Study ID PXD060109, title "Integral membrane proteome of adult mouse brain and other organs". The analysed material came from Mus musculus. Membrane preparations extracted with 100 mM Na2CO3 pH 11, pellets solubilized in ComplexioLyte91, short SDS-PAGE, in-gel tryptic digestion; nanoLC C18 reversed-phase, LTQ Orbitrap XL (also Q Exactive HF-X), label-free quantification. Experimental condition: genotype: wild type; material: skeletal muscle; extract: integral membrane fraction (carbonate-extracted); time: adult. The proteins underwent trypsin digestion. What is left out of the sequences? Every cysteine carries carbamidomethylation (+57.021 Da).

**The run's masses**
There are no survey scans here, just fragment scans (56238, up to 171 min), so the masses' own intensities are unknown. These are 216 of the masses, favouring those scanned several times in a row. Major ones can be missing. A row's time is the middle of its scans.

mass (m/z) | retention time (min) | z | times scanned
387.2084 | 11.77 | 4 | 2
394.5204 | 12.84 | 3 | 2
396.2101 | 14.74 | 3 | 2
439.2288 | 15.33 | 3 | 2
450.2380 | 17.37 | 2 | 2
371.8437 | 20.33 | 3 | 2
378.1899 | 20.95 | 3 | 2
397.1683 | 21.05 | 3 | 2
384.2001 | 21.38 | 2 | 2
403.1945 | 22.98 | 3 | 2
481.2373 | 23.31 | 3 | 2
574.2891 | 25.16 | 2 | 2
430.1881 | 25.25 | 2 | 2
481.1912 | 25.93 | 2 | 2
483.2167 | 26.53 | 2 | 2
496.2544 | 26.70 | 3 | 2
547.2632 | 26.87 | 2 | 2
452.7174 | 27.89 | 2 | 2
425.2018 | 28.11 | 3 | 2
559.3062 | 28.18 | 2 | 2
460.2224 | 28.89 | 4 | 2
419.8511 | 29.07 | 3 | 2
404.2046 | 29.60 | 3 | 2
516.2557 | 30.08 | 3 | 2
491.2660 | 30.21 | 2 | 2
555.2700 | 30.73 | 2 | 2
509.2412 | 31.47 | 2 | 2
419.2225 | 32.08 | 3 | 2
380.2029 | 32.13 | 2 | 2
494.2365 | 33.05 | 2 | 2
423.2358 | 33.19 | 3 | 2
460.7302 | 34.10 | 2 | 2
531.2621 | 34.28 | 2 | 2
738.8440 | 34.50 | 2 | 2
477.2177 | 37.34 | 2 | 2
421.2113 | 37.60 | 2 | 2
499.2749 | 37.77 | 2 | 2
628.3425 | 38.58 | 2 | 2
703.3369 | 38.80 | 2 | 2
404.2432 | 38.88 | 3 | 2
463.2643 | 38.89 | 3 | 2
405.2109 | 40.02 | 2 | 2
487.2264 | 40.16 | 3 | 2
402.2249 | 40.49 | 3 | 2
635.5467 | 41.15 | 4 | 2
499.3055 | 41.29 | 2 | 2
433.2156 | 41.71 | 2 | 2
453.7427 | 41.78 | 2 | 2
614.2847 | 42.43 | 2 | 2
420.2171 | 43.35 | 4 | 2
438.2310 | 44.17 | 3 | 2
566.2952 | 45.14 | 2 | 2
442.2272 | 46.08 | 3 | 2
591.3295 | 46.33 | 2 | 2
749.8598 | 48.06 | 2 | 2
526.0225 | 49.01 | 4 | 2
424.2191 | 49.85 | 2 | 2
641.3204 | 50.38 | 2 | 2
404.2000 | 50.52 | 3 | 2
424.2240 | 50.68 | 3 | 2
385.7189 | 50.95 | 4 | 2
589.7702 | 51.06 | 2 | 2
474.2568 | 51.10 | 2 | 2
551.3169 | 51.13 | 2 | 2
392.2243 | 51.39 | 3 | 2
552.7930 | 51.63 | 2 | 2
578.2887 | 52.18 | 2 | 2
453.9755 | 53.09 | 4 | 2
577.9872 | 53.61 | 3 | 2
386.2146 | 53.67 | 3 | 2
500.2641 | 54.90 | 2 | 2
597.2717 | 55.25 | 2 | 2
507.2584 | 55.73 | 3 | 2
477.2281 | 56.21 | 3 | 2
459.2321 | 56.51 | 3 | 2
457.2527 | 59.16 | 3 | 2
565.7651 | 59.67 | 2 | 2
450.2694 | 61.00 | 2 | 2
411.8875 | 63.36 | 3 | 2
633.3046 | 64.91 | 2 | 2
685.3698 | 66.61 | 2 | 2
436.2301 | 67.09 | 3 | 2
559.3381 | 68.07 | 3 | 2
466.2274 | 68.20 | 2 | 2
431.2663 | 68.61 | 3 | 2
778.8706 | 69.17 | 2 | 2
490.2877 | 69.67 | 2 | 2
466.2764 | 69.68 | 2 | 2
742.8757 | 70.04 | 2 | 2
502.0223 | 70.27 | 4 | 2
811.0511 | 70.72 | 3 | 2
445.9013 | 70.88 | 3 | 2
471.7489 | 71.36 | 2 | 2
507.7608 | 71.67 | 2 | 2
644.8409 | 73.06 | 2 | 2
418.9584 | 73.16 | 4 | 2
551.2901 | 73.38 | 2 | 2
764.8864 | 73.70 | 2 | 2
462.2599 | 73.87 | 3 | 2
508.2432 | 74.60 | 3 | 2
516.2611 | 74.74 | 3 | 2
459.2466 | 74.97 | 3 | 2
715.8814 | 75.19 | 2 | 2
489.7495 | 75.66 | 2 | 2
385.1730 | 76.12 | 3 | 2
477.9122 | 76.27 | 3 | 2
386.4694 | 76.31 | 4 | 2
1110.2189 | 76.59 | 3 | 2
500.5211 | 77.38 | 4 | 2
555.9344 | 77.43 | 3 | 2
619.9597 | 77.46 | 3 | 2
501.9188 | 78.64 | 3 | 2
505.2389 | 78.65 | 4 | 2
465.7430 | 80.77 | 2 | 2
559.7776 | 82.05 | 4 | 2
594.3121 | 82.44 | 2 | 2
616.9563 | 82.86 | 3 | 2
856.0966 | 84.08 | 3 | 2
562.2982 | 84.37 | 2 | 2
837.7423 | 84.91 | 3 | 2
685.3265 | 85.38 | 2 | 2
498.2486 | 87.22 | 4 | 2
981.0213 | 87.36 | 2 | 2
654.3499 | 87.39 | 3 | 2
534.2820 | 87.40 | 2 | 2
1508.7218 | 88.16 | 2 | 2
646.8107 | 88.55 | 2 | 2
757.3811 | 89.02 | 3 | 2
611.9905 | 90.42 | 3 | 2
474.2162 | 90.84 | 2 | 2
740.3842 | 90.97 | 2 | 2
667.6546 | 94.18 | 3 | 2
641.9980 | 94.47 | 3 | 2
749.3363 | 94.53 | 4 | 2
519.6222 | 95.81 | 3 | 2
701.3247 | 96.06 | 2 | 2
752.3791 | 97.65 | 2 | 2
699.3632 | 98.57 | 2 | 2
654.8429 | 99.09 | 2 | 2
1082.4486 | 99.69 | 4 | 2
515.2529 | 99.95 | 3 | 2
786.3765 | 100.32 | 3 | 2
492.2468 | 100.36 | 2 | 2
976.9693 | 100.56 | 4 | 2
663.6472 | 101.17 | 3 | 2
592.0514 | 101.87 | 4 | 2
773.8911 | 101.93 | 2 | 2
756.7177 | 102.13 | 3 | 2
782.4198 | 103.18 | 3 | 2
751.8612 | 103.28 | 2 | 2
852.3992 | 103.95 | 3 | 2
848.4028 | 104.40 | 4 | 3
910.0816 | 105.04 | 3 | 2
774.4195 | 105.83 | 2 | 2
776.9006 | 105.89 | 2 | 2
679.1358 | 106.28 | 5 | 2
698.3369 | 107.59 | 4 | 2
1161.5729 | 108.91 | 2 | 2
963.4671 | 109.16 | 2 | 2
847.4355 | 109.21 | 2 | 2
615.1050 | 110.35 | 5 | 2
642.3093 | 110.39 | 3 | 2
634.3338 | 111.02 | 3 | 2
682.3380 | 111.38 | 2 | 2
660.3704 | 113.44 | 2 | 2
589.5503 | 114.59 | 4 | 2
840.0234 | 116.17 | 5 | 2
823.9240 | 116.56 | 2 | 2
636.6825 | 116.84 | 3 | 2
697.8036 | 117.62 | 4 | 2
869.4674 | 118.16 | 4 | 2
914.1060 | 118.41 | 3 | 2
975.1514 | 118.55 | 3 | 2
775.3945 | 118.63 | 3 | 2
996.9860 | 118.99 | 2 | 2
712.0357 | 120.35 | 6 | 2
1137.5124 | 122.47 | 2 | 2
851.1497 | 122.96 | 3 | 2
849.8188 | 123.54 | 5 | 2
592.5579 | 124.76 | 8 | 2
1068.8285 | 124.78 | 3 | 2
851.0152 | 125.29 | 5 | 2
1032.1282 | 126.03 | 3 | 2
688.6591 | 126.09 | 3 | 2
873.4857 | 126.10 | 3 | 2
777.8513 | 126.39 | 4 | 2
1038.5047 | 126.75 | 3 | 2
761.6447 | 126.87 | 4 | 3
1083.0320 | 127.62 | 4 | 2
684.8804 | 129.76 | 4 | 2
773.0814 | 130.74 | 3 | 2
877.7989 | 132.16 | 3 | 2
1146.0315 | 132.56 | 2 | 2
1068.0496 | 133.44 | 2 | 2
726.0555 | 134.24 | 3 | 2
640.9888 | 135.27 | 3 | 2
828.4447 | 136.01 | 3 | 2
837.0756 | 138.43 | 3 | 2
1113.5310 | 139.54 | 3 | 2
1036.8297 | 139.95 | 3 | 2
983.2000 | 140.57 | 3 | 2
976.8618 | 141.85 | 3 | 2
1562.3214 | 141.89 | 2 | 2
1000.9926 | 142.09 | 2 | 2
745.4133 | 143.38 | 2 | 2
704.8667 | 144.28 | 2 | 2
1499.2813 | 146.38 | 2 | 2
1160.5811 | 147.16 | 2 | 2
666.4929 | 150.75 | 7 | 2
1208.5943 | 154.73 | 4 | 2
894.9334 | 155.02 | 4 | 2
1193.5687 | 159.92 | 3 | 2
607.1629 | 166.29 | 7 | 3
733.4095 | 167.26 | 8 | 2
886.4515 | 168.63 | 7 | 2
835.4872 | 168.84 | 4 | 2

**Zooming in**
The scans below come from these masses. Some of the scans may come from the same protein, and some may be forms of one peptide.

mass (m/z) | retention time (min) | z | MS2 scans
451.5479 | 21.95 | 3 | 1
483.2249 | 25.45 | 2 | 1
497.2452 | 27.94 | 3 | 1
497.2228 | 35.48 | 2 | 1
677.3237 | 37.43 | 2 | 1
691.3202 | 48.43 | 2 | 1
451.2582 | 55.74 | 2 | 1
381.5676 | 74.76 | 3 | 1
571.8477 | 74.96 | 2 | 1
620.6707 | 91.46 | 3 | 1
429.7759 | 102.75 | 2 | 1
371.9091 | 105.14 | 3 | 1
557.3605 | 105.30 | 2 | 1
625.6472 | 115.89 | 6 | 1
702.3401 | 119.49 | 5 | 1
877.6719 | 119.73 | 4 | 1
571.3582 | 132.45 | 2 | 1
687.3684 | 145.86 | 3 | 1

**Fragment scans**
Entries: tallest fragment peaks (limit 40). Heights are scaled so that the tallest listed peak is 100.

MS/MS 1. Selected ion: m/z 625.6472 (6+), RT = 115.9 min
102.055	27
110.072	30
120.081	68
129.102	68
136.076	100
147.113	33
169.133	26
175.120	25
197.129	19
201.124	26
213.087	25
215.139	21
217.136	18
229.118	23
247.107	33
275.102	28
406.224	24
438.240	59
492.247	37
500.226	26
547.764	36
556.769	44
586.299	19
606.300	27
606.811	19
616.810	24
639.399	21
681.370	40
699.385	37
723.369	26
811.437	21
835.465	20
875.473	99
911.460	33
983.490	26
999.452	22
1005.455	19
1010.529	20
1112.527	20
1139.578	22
Assigned peaks: 147.113 y(1) +K; 639.399 y(6); 811.437 y(8) +GD; 406.224 y(8)^2; 983.490 y(10) +GD; 492.247 y(10)^2; 1112.527 y(11) +E; 556.769 y(11)^2; 606.300 y(12)^2 +V; 586.299 b(5); 699.385 b(6) +L; 911.460 b(8) +PD; 1010.529 b(9) +V; 1139.578 b(10) +E; 129.102 y(1)-H2O; 547.764 y(11)-H2O^2; 681.370 b(6)-H2O; 169.133 internal-PV-CO; 197.129 internal-PV; 201.124 internal-LS; 213.087 internal-PD; 215.139 internal-LT; 229.118 internal-VE; 102.055 imm E; 110.072 imm H; 120.081 imm F; 136.076 imm Y
Candidate peptides:
1. TFHLSLPDVELTSPVSSHAEYQVVEGDGDGGHKLK 90%
Protein: Periaxin (Prx, O55103)

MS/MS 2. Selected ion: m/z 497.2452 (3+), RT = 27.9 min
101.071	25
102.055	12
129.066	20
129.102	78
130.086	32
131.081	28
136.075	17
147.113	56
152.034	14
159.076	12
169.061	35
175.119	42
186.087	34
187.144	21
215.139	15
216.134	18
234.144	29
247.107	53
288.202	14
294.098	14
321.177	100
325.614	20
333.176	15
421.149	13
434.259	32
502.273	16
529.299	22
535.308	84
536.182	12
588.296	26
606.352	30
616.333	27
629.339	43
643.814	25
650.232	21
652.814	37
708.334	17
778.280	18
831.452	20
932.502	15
Assigned peaks: 147.113 y(1) +K; 333.176 y(3) +GE; 529.299 y(5) +PV; 616.333 y(6) +S; 831.452 y(8) +SK; 932.502 y(9) +T; 502.273 y(10)^2 +A; 588.296 y(12)^2 +GD; 652.814 y(13)^2 +E; 186.087 b(2) +GQ; 129.102 y(1)-H2O; 130.086 y(1)-NH3; 643.814 y(13)-H2O^2; 708.334 y(14)-NH3^2; 169.061 b(2)-NH3; 101.071 imm Q; 102.055 imm E
Candidate peptides:
1. GQEGDATSKSPVGEK 90%
Protein: Periaxin (Prx, O55103)

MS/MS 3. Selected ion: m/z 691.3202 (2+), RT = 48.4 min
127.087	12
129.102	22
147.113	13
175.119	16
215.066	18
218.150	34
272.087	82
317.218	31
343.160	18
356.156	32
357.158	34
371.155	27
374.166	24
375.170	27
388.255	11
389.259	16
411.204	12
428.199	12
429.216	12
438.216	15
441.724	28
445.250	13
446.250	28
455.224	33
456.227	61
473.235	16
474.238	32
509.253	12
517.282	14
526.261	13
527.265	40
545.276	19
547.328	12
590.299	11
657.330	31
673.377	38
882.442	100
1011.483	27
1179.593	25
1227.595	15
Assigned peaks: 175.119 y(1) +R; 657.330 y(6); 882.442 y(8) +PQ; 441.724 y(8)^2; 1011.483 y(9) +E; 215.066 b(2) +[Formyl]-GE; 272.087 b(3) +G; 371.155 b(4) +V; 343.160 a(4)
Candidate peptides:
1. [Formyl]-GEGVEPQGPEAQR 85%
Protein: Periaxin (Prx, O55103)

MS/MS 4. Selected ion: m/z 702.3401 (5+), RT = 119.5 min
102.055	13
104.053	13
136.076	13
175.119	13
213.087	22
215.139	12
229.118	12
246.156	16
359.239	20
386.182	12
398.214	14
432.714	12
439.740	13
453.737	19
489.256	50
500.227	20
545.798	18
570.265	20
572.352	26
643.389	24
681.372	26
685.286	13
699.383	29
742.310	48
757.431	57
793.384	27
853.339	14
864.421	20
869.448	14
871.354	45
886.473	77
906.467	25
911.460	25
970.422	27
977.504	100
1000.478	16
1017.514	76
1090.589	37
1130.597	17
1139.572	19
Against scan 1, the neutral mass is about 241.18 Da lighter. Recurring here: scan 1's b(6), b(8) and b(10). Moved by the same mass: that scan's y(6) to 398.214 (y(4) here), y(8) to 570.265 (y(6) here), y(10) to 742.310 (y(8) here), y(11) to 871.354 (y(9) here).
Assigned peaks: 398.214 y(4); 570.265 y(6) +GD; 685.286 y(7) +D; 742.310 y(8) +G; 871.354 y(9) +E; 970.422 y(10) +V; 386.182 b(3) +TFH; 699.383 b(6) +LSL; 911.460 b(8) +PD; 1139.572 b(10) +VE; 853.339 y(9)-H2O; 681.372 b(6)-H2O; 102.055 imm E; 136.076 imm Y
Candidate peptides:
1. TFHLSLPDVELTSPVSSHAEYQVVEGDGDGGHK 90%
Protein: Periaxin (Prx, O55103)

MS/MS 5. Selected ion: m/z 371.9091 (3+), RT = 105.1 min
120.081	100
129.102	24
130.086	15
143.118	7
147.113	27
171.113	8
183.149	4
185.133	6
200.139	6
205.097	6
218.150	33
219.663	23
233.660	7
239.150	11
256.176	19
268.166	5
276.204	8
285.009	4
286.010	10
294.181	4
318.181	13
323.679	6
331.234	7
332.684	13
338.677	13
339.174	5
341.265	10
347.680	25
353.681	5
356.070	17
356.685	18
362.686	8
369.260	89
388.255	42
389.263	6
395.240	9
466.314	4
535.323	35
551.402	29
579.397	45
Assigned peaks: 147.113 y(1) +K; 218.150 y(2) +A; 331.234 y(3) +L; 388.255 y(4) +G; 535.323 y(5) +F; 268.166 y(5)^2; 256.176 b(2) +VR; 369.260 b(3) +L; 185.133 b(3)^2; 466.314 b(4) +P; 233.660 b(4)^2; 579.397 b(5) +L; 129.102 y(1)-H2O; 130.086 y(1)-NH3; 200.139 y(2)-H2O; 239.150 b(2)-NH3; 120.081 b(2)-NH3^2; 341.265 a(3); 551.402 a(5); 143.118 internal-GL-CO; 171.113 internal-GL; 205.097 internal-FG; 318.181 internal-LFG
Candidate peptides:
1. VRLPLFGLAK 99%
Protein: Periaxin (Prx, O55103)

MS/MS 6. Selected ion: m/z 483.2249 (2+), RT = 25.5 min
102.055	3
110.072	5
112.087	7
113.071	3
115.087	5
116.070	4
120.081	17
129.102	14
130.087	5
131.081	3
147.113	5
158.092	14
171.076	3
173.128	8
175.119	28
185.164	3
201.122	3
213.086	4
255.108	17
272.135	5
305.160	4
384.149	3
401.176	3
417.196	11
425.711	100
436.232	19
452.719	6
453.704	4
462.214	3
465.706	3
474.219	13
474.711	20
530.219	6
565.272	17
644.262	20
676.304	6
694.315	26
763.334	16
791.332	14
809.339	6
Assigned peaks: 175.119 y(1) +R; 436.232 y(3) +NF; 565.272 y(4) +E; 694.315 y(5) +E; 425.711 y(6)^2 +R; 272.135 b(2) +DR; 401.176 b(3) +E; 530.219 b(4) +E; 644.262 b(5) +N; 791.332 b(6) +F; 158.092 y(1)-NH3; 305.160 y(2)-NH3; 676.304 y(5)-H2O; 417.196 y(6)-NH3^2; 255.108 b(2)-NH3; 384.149 b(3)-NH3; 763.334 a(6); 474.219 p-H2O^2; 474.711 p-NH3^2; 102.055 imm E; 112.087 imm R-NH3; 120.081 imm F
Candidate peptides:
1. DREENFR 70%
2. DREEGGFR 20%
Different peptides fit this precursor.

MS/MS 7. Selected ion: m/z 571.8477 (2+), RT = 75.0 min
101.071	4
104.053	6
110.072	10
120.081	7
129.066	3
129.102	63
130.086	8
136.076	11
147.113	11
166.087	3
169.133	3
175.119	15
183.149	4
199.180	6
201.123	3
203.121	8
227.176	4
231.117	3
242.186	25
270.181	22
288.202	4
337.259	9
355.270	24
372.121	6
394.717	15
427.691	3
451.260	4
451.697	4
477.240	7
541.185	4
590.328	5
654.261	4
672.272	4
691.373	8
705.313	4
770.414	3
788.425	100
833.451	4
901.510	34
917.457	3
Assigned peaks: 175.119 y(1) +R; 477.240 y(5); 590.328 y(6) +L; 691.373 y(7) +T; 788.425 y(8) +P; 394.717 y(8)^2; 901.510 y(9) +L; 451.260 y(9)^2; 242.186 b(2) +LK; 355.270 b(3) +L; 770.414 y(8)-H2O; 337.259 b(3)-H2O
Candidate peptides:
1. LKLPTLGTGSR 99%
Protein: Periaxin (Prx, O55103)

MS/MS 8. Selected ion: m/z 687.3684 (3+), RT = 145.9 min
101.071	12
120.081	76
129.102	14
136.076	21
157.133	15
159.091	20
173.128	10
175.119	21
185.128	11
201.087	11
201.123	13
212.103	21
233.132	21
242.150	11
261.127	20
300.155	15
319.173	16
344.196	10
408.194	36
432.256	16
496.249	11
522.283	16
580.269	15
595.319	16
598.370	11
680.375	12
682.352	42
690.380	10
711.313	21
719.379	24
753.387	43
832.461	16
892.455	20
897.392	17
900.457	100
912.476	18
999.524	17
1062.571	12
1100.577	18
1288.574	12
Assigned peaks: 175.119 y(1) +R; 319.173 y(3) +GS; 432.256 y(4) +L; 595.319 y(5) +Y; 682.352 y(6) +S; 753.387 y(7) +A; 900.457 y(8) +F; 999.524 y(9) +V; 1100.577 y(10) +T; 261.127 b(2) +M[Oxidation]L; 408.194 b(3) +F; 719.379 b(6) +PTL; 832.461 b(7) +L; 344.196 b(3)-CH4SO; 233.132 a(2); 173.128 internal-TV-CO; 201.123 internal-TV; 242.150 internal-LQ; 101.071 imm Q; 120.081 imm F; 136.076 imm Y
Candidate peptides:
1. M[Oxidation]LFPTLLQTVFASYLGSR 99%
Protein: Transmembrane protein 126A (Tmem126a, Q9D8Y1)

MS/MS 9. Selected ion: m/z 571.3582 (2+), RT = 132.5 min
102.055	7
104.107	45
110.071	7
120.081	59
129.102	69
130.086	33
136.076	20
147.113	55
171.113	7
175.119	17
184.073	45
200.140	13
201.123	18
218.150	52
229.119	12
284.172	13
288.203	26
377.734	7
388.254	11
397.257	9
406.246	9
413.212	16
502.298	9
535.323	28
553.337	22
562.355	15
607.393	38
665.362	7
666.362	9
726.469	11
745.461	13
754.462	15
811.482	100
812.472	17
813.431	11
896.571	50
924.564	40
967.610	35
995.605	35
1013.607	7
Against scan 5, this peptide measures about 28.00 Da heavier. The peaks in common include scan 5's y(1), y(2), y(4) and y(5). Shifted by that mass: scan 5's b(2) to 284.172, b(3) to 397.257, b(5) to 607.393.
Assigned peaks: 147.113 y(1) +K; 218.150 y(2) +A; 388.254 y(4) +GL; 535.323 y(5) +F; 745.461 y(7) +PL; 284.172 b(2) +[Formyl]-VR; 397.257 b(3) +L; 607.393 b(5) +PL; 754.462 b(6) +F; 377.734 b(6)^2; 811.482 b(7) +G; 406.246 b(7)^2; 924.564 b(8) +L; 995.605 b(9) +A; 129.102 y(1)-H2O; 130.086 y(1)-NH3; 200.140 y(2)-H2O; 201.123 y(2)-NH3; 726.469 a(6); 896.571 a(8); 967.610 a(9); 562.355 p-H2O^2; 171.113 internal-GL; 120.081 imm F
Candidate peptides:
1. [Formyl]-VRLPLFGLAK 85%
Protein: Periaxin (Prx, O55103)

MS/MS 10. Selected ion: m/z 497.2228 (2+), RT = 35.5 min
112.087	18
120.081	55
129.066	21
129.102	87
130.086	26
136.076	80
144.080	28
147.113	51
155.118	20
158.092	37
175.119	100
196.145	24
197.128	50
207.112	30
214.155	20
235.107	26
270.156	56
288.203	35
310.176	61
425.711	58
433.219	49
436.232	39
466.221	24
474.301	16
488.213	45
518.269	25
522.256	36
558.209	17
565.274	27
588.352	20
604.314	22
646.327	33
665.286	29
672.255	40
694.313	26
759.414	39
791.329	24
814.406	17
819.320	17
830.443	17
Assigned peaks: 175.119 y(1) +R; 436.232 y(4) +GGF; 565.274 y(5) +E; 694.313 y(6) +E; 425.711 y(7)^2 +R; 558.209 b(4); 672.255 b(6) +GG; 819.320 b(7) +F; 158.092 y(1)-NH3; 791.329 a(7); 488.213 p-H2O^2; 112.087 imm R-NH3; 120.081 imm F
Candidate peptides:
1. [Formyl]-DREEGGFR 75%
Protein: Periaxin (Prx, O55103), if the peptide is right

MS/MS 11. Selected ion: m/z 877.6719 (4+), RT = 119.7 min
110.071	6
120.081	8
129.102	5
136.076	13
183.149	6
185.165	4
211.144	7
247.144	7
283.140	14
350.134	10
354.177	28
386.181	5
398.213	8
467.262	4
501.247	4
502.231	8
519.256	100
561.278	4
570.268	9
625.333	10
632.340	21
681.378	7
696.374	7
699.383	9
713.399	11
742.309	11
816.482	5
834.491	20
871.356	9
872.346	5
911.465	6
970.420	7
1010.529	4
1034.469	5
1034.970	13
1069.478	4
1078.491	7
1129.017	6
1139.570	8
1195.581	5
Same neutral mass as scan 4, at another charge and at about the same time. Shared peaks include that scan's b(3), b(6), b(8), b(10), y(4), y(8), y(9) and y(10).
Assigned peaks: 398.213 y(4); 742.309 y(8); 871.356 y(9) +E; 970.420 y(10) +V; 1069.478 y(11) +V; 1034.469 y(20)^2; 386.181 b(3) +TFH; 699.383 b(6) +LSL; 911.465 b(8) +PD; 1010.529 b(9) +V; 1139.570 b(10) +E; 129.102 y(1)-H2O; 561.278 b(10)-H2O^2; 110.071 imm H; 120.081 imm F; 136.076 imm Y; 1034.970 y(20)^2 M+1
Candidate peptides:
1. TFHLSLPDVELTSPVSSHAEYQVVEGDGDGGHK 90%
Protein: Periaxin (Prx, O55103)

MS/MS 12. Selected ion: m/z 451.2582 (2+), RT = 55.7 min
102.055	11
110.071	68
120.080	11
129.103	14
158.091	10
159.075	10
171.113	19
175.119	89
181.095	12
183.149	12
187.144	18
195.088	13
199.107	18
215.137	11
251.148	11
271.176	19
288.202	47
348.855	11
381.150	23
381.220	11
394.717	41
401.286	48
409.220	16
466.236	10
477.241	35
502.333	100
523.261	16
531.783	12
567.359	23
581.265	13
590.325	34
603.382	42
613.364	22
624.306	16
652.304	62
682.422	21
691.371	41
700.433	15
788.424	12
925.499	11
Compared with scan 7, this peptide measures about 241.18 Da lighter. Recurring here: scan 7's y(1), y(5), y(6), y(7), y(8) and y(8)^2.
Assigned peaks: 175.119 y(1) +R; 477.241 y(5); 590.325 y(6) +L; 691.371 y(7) +T; 788.424 y(8) +P; 394.717 y(8)^2; 158.091 y(1)-NH3; 183.149 a(2)
Candidate peptides:
1. LPTLGTGSR 99%
Protein: Periaxin (Prx, O55103)
Further peaks fit a co-eluting peptide: ASLHGGEPTTIIR, 3+, precursor 451.25. Ions: 159.075 b(2); 288.202 y(2); 401.286 y(3); 409.220 b(4); 502.333 y(4); 523.261 b(6); 603.382 y(5); 652.304 b(7); 700.433 y(6)

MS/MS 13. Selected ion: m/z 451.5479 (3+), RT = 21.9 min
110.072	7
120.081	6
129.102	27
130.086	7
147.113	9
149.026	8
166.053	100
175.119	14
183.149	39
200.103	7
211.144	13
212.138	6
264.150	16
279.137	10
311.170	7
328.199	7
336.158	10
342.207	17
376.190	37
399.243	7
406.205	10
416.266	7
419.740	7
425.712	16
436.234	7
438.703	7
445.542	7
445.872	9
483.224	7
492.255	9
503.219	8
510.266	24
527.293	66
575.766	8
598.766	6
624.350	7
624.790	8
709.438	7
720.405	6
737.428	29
Assigned peaks: 175.119 y(1) +R; 436.234 y(4) +GGF; 425.712 y(7)^2 +REE; 483.224 y(8)^2 +D; 503.219 b(5); 624.790 y(11)-NH3^2; 445.542 p-H2O^3; 445.872 p-NH3^3; 120.081 imm F
Candidate peptides:
1. SGSRDREEGGFR 90%
Protein: Periaxin (Prx, O55103)
Further peaks fit a co-eluting peptide: KAQAQPIM[Oxidation], 2+, precursor 451.74. Ions: 166.053 y(1); 279.137 y(2); 328.199 b(3); 376.190 y(3); 527.293 b(5); 624.350 b(6); 737.428 b(7)

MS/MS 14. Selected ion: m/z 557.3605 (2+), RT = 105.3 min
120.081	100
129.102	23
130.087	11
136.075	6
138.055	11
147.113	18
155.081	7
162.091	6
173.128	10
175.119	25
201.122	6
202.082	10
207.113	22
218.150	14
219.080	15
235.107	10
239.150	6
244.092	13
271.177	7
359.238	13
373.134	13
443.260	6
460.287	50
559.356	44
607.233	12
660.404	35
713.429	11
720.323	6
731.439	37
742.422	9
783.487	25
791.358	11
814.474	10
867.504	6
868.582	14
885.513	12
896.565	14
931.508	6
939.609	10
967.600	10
Relative to scan 9, the neutral mass is about 28.00 Da lighter. The peaks in common include that scan's y(1) and y(2). Moved by the same mass: that scan's b(7) to 783.487, b(8) to 896.565, b(9) to 967.600.
Assigned peaks: 147.113 y(1) +K; 218.150 y(2) +A; 783.487 b(7); 896.565 b(8) +L; 967.600 b(9) +A; 129.102 y(1)-H2O; 130.087 y(1)-NH3; 201.122 y(2)-NH3; 239.150 b(2)-NH3; 939.609 a(9); 120.081 imm F
Candidate peptides:
1. VRLPLFGLAK 90%
Protein: Periaxin (Prx, O55103)

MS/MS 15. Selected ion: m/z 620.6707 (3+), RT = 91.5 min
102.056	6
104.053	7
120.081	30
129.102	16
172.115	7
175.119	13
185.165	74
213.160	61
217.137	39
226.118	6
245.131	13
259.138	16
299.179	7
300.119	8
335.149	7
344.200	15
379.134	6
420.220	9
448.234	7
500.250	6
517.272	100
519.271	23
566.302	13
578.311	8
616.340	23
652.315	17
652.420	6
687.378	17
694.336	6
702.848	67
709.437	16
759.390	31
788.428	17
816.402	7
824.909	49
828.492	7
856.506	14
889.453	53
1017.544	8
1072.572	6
Assigned peaks: 175.119 y(1) +R; 420.220 y(4) +GST; 517.272 y(5) +P; 259.138 y(5)^2; 616.340 y(6) +V; 687.378 y(7) +A; 788.428 y(8) +T; 652.420 b(6); 709.437 b(7) +G; 856.506 b(8) +F; 1072.572 b(10) +SE; 500.250 y(5)-NH3; 120.081 b(2)-NH3^2; 578.311 b(11)-H2O^2; 102.056 imm E
Candidate peptides:
1. VRLPSVGFSETAVPGSTR 99%
Protein: Periaxin (Prx, O55103)

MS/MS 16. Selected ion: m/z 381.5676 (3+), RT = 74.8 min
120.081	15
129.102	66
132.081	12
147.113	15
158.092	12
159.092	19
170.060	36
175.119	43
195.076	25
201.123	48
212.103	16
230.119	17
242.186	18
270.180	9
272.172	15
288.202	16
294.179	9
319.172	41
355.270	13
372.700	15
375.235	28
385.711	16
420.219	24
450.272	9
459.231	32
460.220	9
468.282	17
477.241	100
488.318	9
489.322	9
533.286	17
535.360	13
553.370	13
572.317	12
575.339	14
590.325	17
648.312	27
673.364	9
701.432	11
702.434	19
The same neutral mass as scan 7, at another charge and at about the same time. The peaks in common include scan 7's b(2), b(3), y(1), y(5) and y(6).
Assigned peaks: 175.119 y(1) +R; 319.172 y(3) +GS; 420.219 y(4) +T; 477.241 y(5) +G; 590.325 y(6) +L; 242.186 b(2) +LK; 355.270 b(3) +L; 553.370 b(5) +PT; 158.092 y(1)-NH3; 459.231 y(5)-H2O; 230.119 y(5)-H2O^2; 572.317 y(6)-H2O; 673.364 y(7)-H2O; 385.711 y(8)-H2O^2; 535.360 b(5)-H2O
Candidate peptides:
1. LKLPTLGTGSR 99%
Protein: Periaxin (Prx, O55103)

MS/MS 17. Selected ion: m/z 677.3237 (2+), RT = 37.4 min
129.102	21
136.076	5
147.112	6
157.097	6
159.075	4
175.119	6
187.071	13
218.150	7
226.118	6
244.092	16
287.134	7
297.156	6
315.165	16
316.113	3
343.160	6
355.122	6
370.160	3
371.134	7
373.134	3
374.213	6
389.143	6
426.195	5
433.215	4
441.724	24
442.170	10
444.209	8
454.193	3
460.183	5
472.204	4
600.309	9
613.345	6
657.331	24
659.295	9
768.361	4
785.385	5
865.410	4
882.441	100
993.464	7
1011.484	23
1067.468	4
Against scan 3, the neutral mass is about 27.99 Da lighter. Shared peaks include that scan's y(1), y(6), y(8), y(8)^2 and y(9). Shifted by that mass: scan 3's b(2) to 187.071, b(3) to 244.092, b(4) to 343.160.
Assigned peaks: 175.119 y(1) +R; 374.213 y(3) +AQ; 600.309 y(5) +PE; 657.331 y(6) +G; 785.385 y(7) +Q; 882.441 y(8) +P; 441.724 y(8)^2; 1011.484 y(9) +E; 187.071 b(2) +GE; 244.092 b(3) +G; 343.160 b(4) +V; 472.204 b(5) +E; 768.361 y(7)-NH3; 865.410 y(8)-NH3; 433.215 y(8)-NH3^2; 993.464 y(9)-H2O; 454.193 b(5)-H2O; 159.075 a(2); 315.165 a(4); 444.209 a(5); 129.102 internal-GV-CO; 157.097 internal-GV; 226.118 internal-PQ; 426.195 internal-PEAQ
Candidate peptides:
1. GEGVEPQGPEAQR 99%
Protein: Periaxin (Prx, O55103)

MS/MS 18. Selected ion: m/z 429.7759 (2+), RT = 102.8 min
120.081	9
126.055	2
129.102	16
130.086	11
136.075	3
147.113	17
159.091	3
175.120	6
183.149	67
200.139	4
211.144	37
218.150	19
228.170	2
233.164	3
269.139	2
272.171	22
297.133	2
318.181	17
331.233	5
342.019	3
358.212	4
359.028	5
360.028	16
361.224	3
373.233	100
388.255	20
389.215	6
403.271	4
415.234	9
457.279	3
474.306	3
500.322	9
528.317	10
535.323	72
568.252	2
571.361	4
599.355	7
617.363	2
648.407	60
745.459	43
Relative to scan 5, the neutral mass is about 255.17 Da lighter. Recurring here: that scan's y(1), y(2), y(3), y(4) and y(5). Moved by the same mass: that scan's b(4) to 211.144 (b(2) here).
Assigned peaks: 147.113 y(1) +K; 218.150 y(2) +A; 331.233 y(3) +L; 388.255 y(4) +G; 535.323 y(5) +F; 648.407 y(6) +L; 745.459 y(7) +P; 373.233 y(7)^2; 211.144 b(2) +LP; 528.317 b(5) +LFG; 129.102 y(1)-H2O; 130.086 y(1)-NH3; 200.139 y(2)-H2O; 183.149 a(2); 500.322 a(5); 318.181 internal-LFG; 358.212 internal-PLF; 389.215 internal-FGLA; 415.234 internal-PLFG; 599.355 internal-PLFGLA; 120.081 imm F
Candidate peptides:
1. LPLFGLAK 99%
Protein: Periaxin (Prx, O55103)

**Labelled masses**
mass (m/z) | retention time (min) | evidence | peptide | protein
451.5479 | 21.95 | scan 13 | SGSRDREEGGFR | Prx
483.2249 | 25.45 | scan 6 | DREENFR (uncertain) | -
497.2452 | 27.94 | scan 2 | GQEGDATSKSPVGEK | Prx
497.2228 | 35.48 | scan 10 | [Formyl]-DREEGGFR (uncertain) | Prx, if the peptide is right
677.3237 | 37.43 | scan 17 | GEGVEPQGPEAQR | Prx
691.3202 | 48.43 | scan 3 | [Formyl]-GEGVEPQGPEAQR | Prx
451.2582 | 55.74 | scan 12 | LPTLGTGSR | Prx
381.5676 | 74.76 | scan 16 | LKLPTLGTGSR | Prx
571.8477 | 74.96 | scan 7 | LKLPTLGTGSR | Prx
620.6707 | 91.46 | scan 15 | VRLPSVGFSETAVPGSTR | Prx
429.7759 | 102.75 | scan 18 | LPLFGLAK | Prx
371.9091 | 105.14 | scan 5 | VRLPLFGLAK | Prx
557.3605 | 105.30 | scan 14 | VRLPLFGLAK | Prx
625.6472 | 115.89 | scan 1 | TFHLSLPDVELTSPVSSHAEYQVVEGDGDGGHKLK | Prx
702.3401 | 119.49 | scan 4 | TFHLSLPDVELTSPVSSHAEYQVVEGDGDGGHK | Prx
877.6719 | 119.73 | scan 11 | TFHLSLPDVELTSPVSSHAEYQVVEGDGDGGHK | Prx
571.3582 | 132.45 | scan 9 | [Formyl]-VRLPLFGLAK | Prx
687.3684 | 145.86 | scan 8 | M[Oxidation]LFPTLLQTVFASYLGSR | Tmem126a

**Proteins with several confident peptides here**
- Scans 1, 2, 3, 4, 5, 7, 9, 11, 12, 13, 14, 15, 16, 17 and 18: 10 peptides of Periaxin (Prx, O55103). These scans cover residues 1181-1249, 1322-1336 and 1353-1382 of its 1391 residues. Scan 10 may belong here too.